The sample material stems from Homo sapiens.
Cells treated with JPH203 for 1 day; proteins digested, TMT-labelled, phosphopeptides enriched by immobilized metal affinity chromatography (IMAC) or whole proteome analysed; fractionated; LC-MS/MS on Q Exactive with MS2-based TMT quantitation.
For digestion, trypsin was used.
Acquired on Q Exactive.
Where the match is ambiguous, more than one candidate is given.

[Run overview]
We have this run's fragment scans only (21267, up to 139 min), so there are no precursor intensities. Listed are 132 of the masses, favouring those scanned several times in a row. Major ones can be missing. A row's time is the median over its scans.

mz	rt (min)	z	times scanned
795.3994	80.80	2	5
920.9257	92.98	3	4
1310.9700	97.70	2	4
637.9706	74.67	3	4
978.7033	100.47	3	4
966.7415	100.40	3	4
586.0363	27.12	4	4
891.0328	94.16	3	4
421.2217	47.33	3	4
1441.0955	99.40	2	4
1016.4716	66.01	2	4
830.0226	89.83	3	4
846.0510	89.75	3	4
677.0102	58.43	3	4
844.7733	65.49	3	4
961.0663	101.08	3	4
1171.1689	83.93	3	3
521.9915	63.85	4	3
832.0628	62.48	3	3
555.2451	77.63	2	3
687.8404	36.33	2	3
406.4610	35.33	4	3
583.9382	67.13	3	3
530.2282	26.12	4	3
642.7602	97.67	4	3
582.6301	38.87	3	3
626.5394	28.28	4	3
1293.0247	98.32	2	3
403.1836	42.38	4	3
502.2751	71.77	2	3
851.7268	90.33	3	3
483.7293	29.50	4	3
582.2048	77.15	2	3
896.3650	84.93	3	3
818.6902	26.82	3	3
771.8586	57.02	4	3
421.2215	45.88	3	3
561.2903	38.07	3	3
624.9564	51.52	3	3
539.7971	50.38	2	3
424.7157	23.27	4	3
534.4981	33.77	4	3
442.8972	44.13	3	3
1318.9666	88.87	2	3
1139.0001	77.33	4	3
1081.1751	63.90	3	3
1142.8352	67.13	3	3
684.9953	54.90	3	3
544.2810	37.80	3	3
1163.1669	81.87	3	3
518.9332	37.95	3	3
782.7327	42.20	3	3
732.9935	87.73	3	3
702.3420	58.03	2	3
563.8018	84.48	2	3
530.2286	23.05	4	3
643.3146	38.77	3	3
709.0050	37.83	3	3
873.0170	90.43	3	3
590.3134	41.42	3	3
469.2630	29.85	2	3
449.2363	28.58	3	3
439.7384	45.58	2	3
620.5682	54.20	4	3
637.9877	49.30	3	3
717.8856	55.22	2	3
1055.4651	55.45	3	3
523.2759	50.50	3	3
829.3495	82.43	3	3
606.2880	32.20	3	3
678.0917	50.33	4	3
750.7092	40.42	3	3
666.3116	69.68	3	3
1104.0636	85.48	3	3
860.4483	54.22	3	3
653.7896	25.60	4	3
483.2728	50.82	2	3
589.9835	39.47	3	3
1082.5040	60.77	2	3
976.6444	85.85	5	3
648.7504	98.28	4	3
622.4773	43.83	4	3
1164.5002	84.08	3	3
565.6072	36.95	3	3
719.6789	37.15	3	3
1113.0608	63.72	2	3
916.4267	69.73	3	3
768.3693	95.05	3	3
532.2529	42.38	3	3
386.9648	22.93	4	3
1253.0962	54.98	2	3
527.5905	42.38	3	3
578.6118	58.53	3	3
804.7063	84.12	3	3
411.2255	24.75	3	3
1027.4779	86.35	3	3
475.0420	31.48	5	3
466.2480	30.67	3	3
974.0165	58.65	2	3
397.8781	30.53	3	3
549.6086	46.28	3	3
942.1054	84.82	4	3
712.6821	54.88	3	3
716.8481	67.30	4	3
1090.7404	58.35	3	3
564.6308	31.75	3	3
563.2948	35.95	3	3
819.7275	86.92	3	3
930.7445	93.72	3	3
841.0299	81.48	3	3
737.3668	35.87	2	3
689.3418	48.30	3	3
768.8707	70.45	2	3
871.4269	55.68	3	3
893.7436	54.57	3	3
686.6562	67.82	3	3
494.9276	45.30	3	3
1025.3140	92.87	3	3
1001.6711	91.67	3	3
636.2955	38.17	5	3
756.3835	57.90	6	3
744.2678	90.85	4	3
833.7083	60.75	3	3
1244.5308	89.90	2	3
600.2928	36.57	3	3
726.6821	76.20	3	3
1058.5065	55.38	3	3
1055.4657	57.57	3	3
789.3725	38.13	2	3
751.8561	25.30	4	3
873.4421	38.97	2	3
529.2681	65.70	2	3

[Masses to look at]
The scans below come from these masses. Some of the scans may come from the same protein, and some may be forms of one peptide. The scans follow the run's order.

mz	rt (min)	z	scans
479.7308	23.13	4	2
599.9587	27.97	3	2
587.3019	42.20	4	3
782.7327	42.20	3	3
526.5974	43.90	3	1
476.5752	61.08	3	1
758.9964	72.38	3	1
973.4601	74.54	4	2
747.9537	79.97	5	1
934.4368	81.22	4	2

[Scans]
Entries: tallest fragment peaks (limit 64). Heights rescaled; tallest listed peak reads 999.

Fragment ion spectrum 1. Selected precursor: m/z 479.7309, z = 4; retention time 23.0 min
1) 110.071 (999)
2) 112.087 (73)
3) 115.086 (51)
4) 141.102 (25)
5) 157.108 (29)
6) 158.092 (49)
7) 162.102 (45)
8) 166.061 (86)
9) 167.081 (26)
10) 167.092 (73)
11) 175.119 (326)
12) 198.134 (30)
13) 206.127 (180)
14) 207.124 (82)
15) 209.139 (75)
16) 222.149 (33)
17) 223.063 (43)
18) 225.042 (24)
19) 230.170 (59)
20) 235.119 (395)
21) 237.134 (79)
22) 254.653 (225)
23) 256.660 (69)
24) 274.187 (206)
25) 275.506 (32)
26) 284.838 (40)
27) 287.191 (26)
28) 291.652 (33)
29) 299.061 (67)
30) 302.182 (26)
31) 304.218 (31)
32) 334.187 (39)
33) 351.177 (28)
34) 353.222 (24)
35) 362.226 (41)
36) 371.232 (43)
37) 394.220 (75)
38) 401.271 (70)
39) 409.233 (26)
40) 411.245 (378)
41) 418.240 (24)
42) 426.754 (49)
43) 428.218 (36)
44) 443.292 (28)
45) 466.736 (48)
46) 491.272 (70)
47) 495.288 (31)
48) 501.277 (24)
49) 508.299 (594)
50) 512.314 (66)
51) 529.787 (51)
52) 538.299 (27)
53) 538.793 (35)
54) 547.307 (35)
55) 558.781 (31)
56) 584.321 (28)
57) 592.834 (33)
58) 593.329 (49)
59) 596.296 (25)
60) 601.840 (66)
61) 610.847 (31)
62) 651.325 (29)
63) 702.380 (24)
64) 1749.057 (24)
Ion assignments: 175.12 y1, 274.19 y2, 411.25 y3, 206.13 y3^2, 508.30 y4, 254.65 y4^2, 702.38 y6, 287.19 b1, 443.29 b2, 222.15 b2^2, 157.11 y1-H2O, 158.09 y1-NH3, 394.22 y3-NH3, 491.27 y4-NH3, 512.31 b3-H3PO4, 256.66 b3-H3PO4^2, 466.74 b6-H3PO4^2, 558.78 b8-H3PO4^2, 207.12 HP-CO internal, 209.14 HV-CO internal, 235.12 HP internal, 237.13 HV internal, 334.19 PHV internal, 110.07 immonium H, 112.09 immonium R-NH3, 230.17 tag ion
Suggested sequence: (+229.16)-GRS(+79.97)PRS(+79.97)PSGHPHVR
Match confidence: likely
Alternatives: (+229.16)-GRS(+79.97)PRSPS(+79.97)GHPHVR (long shot)
From: Palladin (PALLD, Q8WX93)

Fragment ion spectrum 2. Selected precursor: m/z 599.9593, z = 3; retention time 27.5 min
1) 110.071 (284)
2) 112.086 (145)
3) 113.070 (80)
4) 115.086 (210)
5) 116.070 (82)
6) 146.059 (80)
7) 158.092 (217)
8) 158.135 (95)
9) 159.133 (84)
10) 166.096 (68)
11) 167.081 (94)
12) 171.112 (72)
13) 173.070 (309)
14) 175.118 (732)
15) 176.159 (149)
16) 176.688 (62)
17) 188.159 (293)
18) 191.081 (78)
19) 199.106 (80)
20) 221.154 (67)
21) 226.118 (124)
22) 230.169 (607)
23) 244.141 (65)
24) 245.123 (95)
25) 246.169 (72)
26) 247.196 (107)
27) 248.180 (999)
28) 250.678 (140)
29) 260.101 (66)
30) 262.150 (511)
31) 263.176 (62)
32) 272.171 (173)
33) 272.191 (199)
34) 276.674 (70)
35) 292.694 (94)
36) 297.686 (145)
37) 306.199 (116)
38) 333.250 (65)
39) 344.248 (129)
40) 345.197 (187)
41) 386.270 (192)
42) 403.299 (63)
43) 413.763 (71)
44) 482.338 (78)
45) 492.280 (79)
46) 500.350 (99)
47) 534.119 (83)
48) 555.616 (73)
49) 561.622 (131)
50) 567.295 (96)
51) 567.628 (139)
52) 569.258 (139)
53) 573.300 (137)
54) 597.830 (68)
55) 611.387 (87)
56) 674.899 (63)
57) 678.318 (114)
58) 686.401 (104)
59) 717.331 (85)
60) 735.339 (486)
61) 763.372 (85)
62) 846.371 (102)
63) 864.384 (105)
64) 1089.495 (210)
Ion assignments: no ion series assigned
Suggested sequence: no confident match

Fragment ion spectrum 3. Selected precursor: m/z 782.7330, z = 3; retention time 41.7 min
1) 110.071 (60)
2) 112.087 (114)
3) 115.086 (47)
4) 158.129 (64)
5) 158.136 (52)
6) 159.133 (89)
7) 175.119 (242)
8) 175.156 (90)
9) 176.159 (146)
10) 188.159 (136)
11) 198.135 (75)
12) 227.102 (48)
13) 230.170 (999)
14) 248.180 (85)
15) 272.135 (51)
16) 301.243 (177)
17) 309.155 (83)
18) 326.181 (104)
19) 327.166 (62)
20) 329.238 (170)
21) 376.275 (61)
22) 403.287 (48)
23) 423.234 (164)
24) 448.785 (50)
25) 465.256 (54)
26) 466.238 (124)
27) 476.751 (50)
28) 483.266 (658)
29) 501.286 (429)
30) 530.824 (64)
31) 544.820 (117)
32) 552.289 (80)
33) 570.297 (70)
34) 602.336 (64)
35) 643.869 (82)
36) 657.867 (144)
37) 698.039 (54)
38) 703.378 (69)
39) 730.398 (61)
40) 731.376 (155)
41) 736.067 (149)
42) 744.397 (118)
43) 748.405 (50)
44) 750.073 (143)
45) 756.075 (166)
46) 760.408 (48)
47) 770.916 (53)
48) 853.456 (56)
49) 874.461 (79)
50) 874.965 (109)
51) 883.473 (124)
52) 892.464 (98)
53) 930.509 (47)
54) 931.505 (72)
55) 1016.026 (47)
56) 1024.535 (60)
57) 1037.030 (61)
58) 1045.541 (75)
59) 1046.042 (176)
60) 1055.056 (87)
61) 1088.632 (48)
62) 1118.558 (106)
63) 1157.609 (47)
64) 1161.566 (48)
Ion assignments: 175.12 y1, 483.27 y4, 329.24 b1, 501.29 b3, 602.34 b4, 731.38 b5, 1088.63 b6, 544.82 b6^2, 657.87 b8^2, 770.92 b10^2, 272.14 y2-NH3, 465.26 y4-H2O, 466.24 y4-NH3, 552.29 y5-H3PO4, 874.46 y13-H3PO4^2, 883.47 b12-H3PO4^2, 301.24 a1, 703.38 a5, 750.07 precursor-H3PO4^3, 309.16 PPN internal, 112.09 immonium R-NH3, 230.17 tag ion, 874.97 y13-H3PO4^2 isotope
Suggested sequence: (+229.16)-VGDTEK(+229.16)PEPERS(+79.97)PPNR
Match confidence: near certain
Alternatives: none close
From: Splicing factor C9orf78 (C9orf78, Q9NZ63)

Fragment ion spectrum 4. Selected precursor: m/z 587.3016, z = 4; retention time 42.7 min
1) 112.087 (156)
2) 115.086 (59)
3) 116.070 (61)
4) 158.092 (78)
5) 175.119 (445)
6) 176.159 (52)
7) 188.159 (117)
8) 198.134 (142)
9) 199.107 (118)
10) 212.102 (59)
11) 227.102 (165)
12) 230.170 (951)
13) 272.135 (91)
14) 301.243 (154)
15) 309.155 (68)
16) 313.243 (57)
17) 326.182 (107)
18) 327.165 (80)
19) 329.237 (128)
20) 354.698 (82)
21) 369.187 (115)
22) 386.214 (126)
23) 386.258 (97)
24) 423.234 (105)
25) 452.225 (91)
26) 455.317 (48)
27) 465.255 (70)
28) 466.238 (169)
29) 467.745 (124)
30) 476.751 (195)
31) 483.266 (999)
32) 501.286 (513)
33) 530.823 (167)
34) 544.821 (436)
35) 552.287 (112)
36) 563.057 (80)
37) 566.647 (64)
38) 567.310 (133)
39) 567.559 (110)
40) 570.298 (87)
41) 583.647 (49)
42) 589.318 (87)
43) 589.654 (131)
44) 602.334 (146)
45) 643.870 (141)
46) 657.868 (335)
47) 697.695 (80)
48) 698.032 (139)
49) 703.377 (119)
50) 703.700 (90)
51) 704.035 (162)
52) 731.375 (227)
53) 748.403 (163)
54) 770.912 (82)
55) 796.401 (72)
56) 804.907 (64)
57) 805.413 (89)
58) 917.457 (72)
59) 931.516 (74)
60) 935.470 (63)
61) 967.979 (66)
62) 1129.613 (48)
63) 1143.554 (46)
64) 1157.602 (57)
Same neutral mass as scan 3, in a different charge state. The peaks in common include that scan's b3, b4, b5, b6^2, b8^2, b10^2, y1 and y4.
Ion assignments: 175.12 y1, 386.21 y3, 483.27 y4, 329.24 b1, 386.26 b2, 501.29 b3, 602.33 b4, 731.38 b5, 544.82 b6^2, 657.87 b8^2, 770.91 b10^2, 158.09 y1-NH3, 272.14 y2-NH3, 369.19 y3-NH3, 465.26 y4-H2O, 466.24 y4-NH3, 552.29 y5-H3PO4, 354.70 y6-H3PO4^2, 467.75 y8-H3PO4^2, 301.24 a1, 703.38 a5, 199.11 PE-CO internal, 212.10 PN internal, 227.10 PE internal, 309.16 PPN internal, 455.32 K(+229.16)P internal, 112.09 immonium R-NH3, 230.17 tag ion
Suggested sequence: (+229.16)-VGDTEK(+229.16)PEPERS(+79.97)PPNR
Match confidence: near certain
Alternatives: none close
From: Splicing factor C9orf78 (C9orf78, Q9NZ63)

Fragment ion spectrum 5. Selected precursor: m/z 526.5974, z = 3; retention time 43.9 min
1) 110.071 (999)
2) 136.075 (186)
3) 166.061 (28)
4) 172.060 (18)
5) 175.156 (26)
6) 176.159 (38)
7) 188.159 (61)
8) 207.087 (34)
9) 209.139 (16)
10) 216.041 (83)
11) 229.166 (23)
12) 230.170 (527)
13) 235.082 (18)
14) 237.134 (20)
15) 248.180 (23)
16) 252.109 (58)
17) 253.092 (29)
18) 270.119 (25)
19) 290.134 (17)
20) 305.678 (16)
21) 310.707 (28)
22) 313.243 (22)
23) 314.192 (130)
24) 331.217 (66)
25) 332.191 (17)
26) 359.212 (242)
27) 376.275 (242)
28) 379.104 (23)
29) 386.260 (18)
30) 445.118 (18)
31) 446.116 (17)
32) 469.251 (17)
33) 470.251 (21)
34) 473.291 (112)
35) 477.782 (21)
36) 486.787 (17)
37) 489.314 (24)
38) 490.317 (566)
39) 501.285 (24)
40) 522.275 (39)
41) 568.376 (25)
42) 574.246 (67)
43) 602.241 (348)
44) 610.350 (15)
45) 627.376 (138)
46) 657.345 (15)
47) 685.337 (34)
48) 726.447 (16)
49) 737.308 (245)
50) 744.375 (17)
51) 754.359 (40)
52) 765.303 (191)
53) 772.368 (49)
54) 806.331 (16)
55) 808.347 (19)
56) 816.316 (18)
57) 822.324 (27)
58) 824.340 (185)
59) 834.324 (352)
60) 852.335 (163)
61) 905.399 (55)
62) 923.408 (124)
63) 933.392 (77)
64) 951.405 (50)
Ion assignments: 376.28 y1, 490.32 y2, 627.38 y3, 314.19 y3^2, 726.45 y4, 359.21 b1, 602.24 b2, 765.30 b3, 852.34 b4, 951.41 b5, 473.29 y2-NH3, 610.35 y3-NH3, 305.68 y3-NH3^2, 834.32 b4-H2O, 933.39 b5-H2O, 331.22 a1, 574.25 a2, 737.31 a3, 824.34 a4, 923.41 a5, 209.14 VH-CO internal, 237.13 VH internal, 252.11 HN internal, 110.07 immonium H, 136.08 immonium Y, 216.04 immonium Y(ph), 230.17 tag ion
Suggested sequence: (+229.16)-EY(+79.97)YSVHNK(+229.16)
Match confidence: very likely
Alternatives: (+229.16)-EYY(+79.97)SVHNK(+229.16) (long shot)
From: Hepatocyte growth factor receptor (MET, P08581)

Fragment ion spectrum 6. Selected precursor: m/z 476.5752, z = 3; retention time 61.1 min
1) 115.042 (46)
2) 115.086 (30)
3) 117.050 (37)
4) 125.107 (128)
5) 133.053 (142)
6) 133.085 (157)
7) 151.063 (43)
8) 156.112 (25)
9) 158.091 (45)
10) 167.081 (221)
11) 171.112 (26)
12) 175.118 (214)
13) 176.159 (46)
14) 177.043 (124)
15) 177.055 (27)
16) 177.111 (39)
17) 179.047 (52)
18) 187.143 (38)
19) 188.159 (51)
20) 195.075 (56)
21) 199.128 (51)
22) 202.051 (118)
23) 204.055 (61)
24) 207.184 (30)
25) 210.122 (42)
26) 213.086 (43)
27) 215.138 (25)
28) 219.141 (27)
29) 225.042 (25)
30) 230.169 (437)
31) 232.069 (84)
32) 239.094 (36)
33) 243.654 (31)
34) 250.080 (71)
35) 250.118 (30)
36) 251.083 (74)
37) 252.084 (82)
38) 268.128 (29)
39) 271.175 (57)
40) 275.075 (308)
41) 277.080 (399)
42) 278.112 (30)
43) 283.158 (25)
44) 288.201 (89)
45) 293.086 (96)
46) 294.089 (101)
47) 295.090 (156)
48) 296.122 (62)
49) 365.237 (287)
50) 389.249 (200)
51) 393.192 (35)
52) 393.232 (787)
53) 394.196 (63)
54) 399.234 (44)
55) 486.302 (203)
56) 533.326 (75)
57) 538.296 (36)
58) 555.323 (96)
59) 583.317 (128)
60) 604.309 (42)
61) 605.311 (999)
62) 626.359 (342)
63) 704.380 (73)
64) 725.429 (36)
Ion assignments: 175.12 y1, 288.20 y2, 389.25 y3, 486.30 y4, 243.65 y4^2, 393.23 b1, 605.31 b3, 704.38 b4, 158.09 y1-NH3, 271.18 y2-NH3, 555.32 y5-H3PO4, 626.36 y6-H3PO4, 725.43 y7-H3PO4, 365.24 a1, 171.11 VA internal, 187.14 TL-CO internal, 213.09 PD internal, 215.14 TL internal, 230.17 tag ion
Suggested sequence: (+229.16)-YPDVAS(+79.97)PTLR
Match confidence: near certain
Alternatives: none close
From: Neuron navigator 2 (NAV2, Q8IVL1)

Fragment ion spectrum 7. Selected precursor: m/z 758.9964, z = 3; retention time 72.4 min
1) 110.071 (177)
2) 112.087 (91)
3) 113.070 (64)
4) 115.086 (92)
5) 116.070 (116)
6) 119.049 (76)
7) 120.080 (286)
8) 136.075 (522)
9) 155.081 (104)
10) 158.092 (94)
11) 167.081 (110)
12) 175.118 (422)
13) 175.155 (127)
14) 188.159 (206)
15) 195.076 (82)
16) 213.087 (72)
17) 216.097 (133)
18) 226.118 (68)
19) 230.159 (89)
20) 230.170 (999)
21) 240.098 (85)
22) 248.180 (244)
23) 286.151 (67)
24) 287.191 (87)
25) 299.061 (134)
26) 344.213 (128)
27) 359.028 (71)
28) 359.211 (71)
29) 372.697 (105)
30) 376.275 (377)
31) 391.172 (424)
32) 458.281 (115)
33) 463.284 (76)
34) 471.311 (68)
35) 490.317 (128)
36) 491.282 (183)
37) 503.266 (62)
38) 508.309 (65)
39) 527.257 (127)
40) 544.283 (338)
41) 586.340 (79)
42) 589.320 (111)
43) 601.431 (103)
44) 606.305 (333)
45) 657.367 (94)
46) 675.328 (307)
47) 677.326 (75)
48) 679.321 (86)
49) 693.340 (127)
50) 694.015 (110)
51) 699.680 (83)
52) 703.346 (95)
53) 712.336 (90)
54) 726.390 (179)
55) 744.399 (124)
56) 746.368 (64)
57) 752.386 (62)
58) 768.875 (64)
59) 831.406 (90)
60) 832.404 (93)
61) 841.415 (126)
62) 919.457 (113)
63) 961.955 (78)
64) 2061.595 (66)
Ion assignments: 175.12 y1, 544.28 y5, 657.37 y6, 287.19 b1, 344.21 b2, 491.28 b3, 606.31 b4, 158.09 y1-NH3, 286.15 y2-NH3, 527.26 y5-NH3, 726.39 y7-H3PO4, 841.42 y8-H3PO4, 675.33 b5-H3PO4, 919.46 b7-H3PO4, 677.33 b10-H3PO4^2, 463.28 a3, 679.32 PFYRD internal, 112.09 immonium R-NH3, 120.08 immonium F, 136.08 immonium Y, 230.17 tag ion
Suggested sequence: (+229.16)-GGFDS(+79.97)PFYRDS(+79.97)LPGSQR
Match confidence: likely
Alternatives: (+229.16)-GGFDSPFY(+79.97)RDS(+79.97)LPGSQR (long shot); (+229.16)-GGFDS(+79.97)PFY(+79.97)RDSLPGSQR (long shot)
From: Hamartin (TSC1, Q92574)

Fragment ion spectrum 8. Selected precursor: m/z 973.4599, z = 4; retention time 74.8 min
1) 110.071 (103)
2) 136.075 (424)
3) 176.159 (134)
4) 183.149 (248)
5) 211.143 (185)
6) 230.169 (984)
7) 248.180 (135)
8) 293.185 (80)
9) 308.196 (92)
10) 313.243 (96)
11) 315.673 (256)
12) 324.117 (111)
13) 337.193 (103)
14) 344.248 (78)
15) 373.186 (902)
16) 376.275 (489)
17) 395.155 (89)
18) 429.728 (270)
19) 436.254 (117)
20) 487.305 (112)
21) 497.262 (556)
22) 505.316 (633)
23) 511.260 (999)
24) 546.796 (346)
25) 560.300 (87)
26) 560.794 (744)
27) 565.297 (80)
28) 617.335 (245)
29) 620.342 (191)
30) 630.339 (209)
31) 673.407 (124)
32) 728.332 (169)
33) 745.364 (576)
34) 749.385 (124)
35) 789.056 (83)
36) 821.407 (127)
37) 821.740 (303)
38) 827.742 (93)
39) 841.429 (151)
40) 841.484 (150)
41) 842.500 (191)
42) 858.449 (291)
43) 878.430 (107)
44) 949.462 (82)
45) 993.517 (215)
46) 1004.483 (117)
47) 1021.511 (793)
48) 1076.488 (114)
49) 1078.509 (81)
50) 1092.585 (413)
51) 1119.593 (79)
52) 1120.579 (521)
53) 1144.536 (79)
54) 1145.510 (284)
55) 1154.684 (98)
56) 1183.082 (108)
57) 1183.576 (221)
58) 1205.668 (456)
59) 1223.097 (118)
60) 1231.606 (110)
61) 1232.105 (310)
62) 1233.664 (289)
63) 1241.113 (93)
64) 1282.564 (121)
Ion assignments: 376.28 y1, 505.32 y2, 620.34 y3, 749.39 y4, 878.43 y5, 630.34 b3, 315.67 b3^2, 745.36 b4, 373.19 b4^2, 858.45 b5, 429.73 b5^2, 487.31 y2-H2O, 1076.49 y7-H2O, 728.33 b4-NH3, 841.43 b5-NH3, 308.20 LPP internal, 436.25 PPLQ internal, 565.30 PPLQE internal, 110.07 immonium H, 136.08 immonium Y, 230.17 tag ion
Suggested sequence: (+229.16)-REN(+0.98)DLY(+79.97)VLPPLQEEEK(+229.16)HS(+79.97)SEEEDEK(+229.16)
Match confidence: very likely
Alternatives: none close
From: DNA excision repair protein ERCC-5 (ERCC5, P28715)

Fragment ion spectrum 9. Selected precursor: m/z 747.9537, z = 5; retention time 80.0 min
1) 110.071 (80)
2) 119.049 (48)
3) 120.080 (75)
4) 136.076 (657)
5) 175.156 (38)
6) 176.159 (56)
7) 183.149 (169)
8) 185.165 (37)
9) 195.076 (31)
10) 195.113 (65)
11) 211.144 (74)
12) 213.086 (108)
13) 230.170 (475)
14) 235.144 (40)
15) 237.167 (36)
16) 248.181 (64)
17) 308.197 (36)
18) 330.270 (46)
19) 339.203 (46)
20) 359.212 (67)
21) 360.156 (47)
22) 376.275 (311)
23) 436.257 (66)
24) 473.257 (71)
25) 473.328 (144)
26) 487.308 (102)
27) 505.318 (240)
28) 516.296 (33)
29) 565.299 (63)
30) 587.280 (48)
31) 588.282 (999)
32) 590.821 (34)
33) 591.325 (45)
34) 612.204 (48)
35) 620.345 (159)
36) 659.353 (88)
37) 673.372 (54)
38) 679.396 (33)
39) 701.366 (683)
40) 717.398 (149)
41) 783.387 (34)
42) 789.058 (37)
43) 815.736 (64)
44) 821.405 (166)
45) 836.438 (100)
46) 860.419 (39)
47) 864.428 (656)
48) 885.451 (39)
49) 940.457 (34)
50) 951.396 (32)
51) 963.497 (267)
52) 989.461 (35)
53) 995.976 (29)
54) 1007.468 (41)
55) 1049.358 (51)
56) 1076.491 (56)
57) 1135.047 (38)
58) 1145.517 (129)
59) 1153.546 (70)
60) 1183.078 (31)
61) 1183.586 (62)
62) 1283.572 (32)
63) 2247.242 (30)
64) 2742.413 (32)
Ion assignments: 376.28 y1, 505.32 y2, 620.35 y3, 1007.47 y6, 359.21 b1, 473.26 b2, 588.28 b3, 701.37 b4, 864.43 b5, 963.50 b6, 487.31 y2-H2O, 860.42 y5-H2O, 989.46 y6-H2O, 1076.49 y7-H3PO4, 673.37 a4, 836.44 a5, 183.15 LP-CO internal, 195.11 PP internal, 211.14 LP internal, 308.20 LPP internal, 339.20 PLQ internal, 436.26 PPLQ internal, 565.30 PPLQE internal, 110.07 immonium H, 136.08 immonium Y, 230.17 tag ion
Suggested sequence: (+229.16)-ENDLYVLPPLQEEEK(+229.16)HS(+79.97)S(+79.97)EEEDEK(+229.16) with an M+2 precursor
Match confidence: very likely
Alternatives: none close
From: DNA excision repair protein ERCC-5 (ERCC5, P28715)

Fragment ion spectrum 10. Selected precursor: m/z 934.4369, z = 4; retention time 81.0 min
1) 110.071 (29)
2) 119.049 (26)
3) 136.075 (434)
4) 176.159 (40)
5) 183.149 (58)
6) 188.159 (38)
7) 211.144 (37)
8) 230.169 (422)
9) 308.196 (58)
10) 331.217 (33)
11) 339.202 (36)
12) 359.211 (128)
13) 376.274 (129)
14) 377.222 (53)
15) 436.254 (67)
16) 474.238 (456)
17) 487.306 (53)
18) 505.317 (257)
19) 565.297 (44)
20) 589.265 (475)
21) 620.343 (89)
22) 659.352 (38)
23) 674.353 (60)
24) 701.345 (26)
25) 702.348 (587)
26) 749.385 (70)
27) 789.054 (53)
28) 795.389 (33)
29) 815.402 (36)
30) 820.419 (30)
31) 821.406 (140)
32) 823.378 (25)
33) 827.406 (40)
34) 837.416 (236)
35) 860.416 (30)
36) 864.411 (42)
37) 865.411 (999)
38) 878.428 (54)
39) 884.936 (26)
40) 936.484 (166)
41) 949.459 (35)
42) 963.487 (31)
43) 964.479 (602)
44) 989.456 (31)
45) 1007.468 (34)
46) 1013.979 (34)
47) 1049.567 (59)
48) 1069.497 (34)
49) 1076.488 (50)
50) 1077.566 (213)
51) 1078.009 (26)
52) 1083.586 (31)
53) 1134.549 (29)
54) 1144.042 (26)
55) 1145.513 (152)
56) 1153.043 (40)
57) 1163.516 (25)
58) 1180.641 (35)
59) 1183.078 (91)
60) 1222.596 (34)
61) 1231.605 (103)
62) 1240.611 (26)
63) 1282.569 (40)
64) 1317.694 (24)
Against scan 8, this peptide measures about 156.09 Da lighter. The peaks in common include that scan's y1, y2, y3, y4 and y5. Moved by the same mass: that scan's b3 to 474.24 (b2 here), b4 to 589.27 (b3 here), b5 to 702.35 (b4 here).
Ion assignments: 376.27 y1, 505.32 y2, 620.34 y3, 749.39 y4, 878.43 y5, 1007.47 y6, 359.21 b1, 474.24 b2, 589.27 b3, 702.35 b4, 487.31 y2-H2O, 860.42 y5-H2O, 989.46 y6-H2O, 1076.49 y7-H2O, 1163.52 y8-H3PO4, 1240.61 y17-H3PO4^2, 331.22 a1, 674.35 a4, 183.15 LP-CO internal, 211.14 LP internal, 308.20 LPP internal, 339.20 PLQ internal, 436.25 PPLQ internal, 565.30 PPLQE internal, 110.07 immonium H, 136.08 immonium Y, 230.17 tag ion
Suggested sequence: (+229.16)-EN(+0.98)DLY(+79.97)VLPPLQEEEK(+229.16)HS(+79.97)SEEEDEK(+229.16)
Match confidence: very likely
Alternatives: none close
From: DNA excision repair protein ERCC-5 (ERCC5, P28715)

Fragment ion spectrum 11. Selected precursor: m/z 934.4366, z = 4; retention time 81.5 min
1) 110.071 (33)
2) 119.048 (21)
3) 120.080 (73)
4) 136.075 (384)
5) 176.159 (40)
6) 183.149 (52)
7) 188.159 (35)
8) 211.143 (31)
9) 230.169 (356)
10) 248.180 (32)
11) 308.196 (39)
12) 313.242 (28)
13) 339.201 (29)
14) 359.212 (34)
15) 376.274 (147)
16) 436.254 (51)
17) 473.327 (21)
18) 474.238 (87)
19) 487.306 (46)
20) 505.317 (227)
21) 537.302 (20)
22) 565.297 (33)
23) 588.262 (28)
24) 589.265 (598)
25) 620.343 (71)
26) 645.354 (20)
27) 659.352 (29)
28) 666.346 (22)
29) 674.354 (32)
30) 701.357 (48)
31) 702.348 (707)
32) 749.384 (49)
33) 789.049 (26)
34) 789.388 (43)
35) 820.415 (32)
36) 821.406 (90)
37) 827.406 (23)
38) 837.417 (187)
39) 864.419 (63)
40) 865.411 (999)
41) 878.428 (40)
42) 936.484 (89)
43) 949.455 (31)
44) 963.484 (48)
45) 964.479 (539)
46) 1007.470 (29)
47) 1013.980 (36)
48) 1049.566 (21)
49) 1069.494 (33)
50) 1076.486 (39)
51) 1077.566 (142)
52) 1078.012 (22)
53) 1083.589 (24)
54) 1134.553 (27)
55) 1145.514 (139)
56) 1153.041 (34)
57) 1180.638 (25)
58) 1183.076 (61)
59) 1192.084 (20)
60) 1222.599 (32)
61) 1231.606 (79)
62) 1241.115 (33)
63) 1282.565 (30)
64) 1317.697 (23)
The same precursor as scan 10. Shared peaks include scan 10's b3, b4, y1, y2, y3, y4, y5 and y6.
Ion assignments: 376.27 y1, 505.32 y2, 620.34 y3, 749.38 y4, 878.43 y5, 1007.47 y6, 359.21 b1, 474.24 b2, 589.27 b3, 702.35 b4, 487.31 y2-H2O, 1076.49 y7-H2O, 1192.08 y16-H3PO4^2, 674.35 a4, 308.20 LPP internal, 339.20 PLQ internal, 436.25 PPLQ internal, 565.30 PPLQE internal, 110.07 immonium H, 136.08 immonium Y, 230.17 tag ion
Suggested sequence: (+229.16)-EN(+0.98)DLY(+79.97)VLPPLQEEEK(+229.16)HS(+79.97)SEEEDEK(+229.16)
Match confidence: very likely
Alternatives: none close
From: DNA excision repair protein ERCC-5 (ERCC5, P28715)

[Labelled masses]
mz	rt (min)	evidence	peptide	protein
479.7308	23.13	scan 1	(+229.16)-GRS(+79.97)PRS(+79.97)PSGHPHVR (site uncertain)	PALLD
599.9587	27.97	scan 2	not assigned	-
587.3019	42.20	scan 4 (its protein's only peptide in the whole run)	(+229.16)-VGDTEK(+229.16)PEPERS(+79.97)PPNR	C9orf78 (rests on one peptide)
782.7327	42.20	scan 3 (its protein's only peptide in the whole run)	(+229.16)-VGDTEK(+229.16)PEPERS(+79.97)PPNR	C9orf78 (rests on one peptide)
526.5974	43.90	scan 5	(+229.16)-EY(+79.97)YSVHNK(+229.16) (site uncertain)	MET
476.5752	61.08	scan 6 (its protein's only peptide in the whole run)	(+229.16)-YPDVAS(+79.97)PTLR	NAV2 (rests on one peptide)
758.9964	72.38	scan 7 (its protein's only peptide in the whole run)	(+229.16)-GGFDS(+79.97)PFYRDS(+79.97)LPGSQR (site uncertain)	TSC1 (rests on one peptide)
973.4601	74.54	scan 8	(+229.16)-REN(+0.98)DLY(+79.97)VLPPLQEEEK(+229.16)HS(+79.97)SEEEDEK(+229.16)	ERCC5
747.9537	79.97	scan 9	(+229.16)-ENDLYVLPPLQEEEK(+229.16)HS(+79.97)S(+79.97)EEEDEK(+229.16) with an M+2 precursor	ERCC5
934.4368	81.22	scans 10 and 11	(+229.16)-EN(+0.98)DLY(+79.97)VLPPLQEEEK(+229.16)HS(+79.97)SEEEDEK(+229.16)	ERCC5

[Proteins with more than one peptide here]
- Scans 8, 9, 10 and 11: 2 peptides of DNA excision repair protein ERCC-5 (ERCC5, P28715). These scans cover residues 139-163 of its 1186 residues.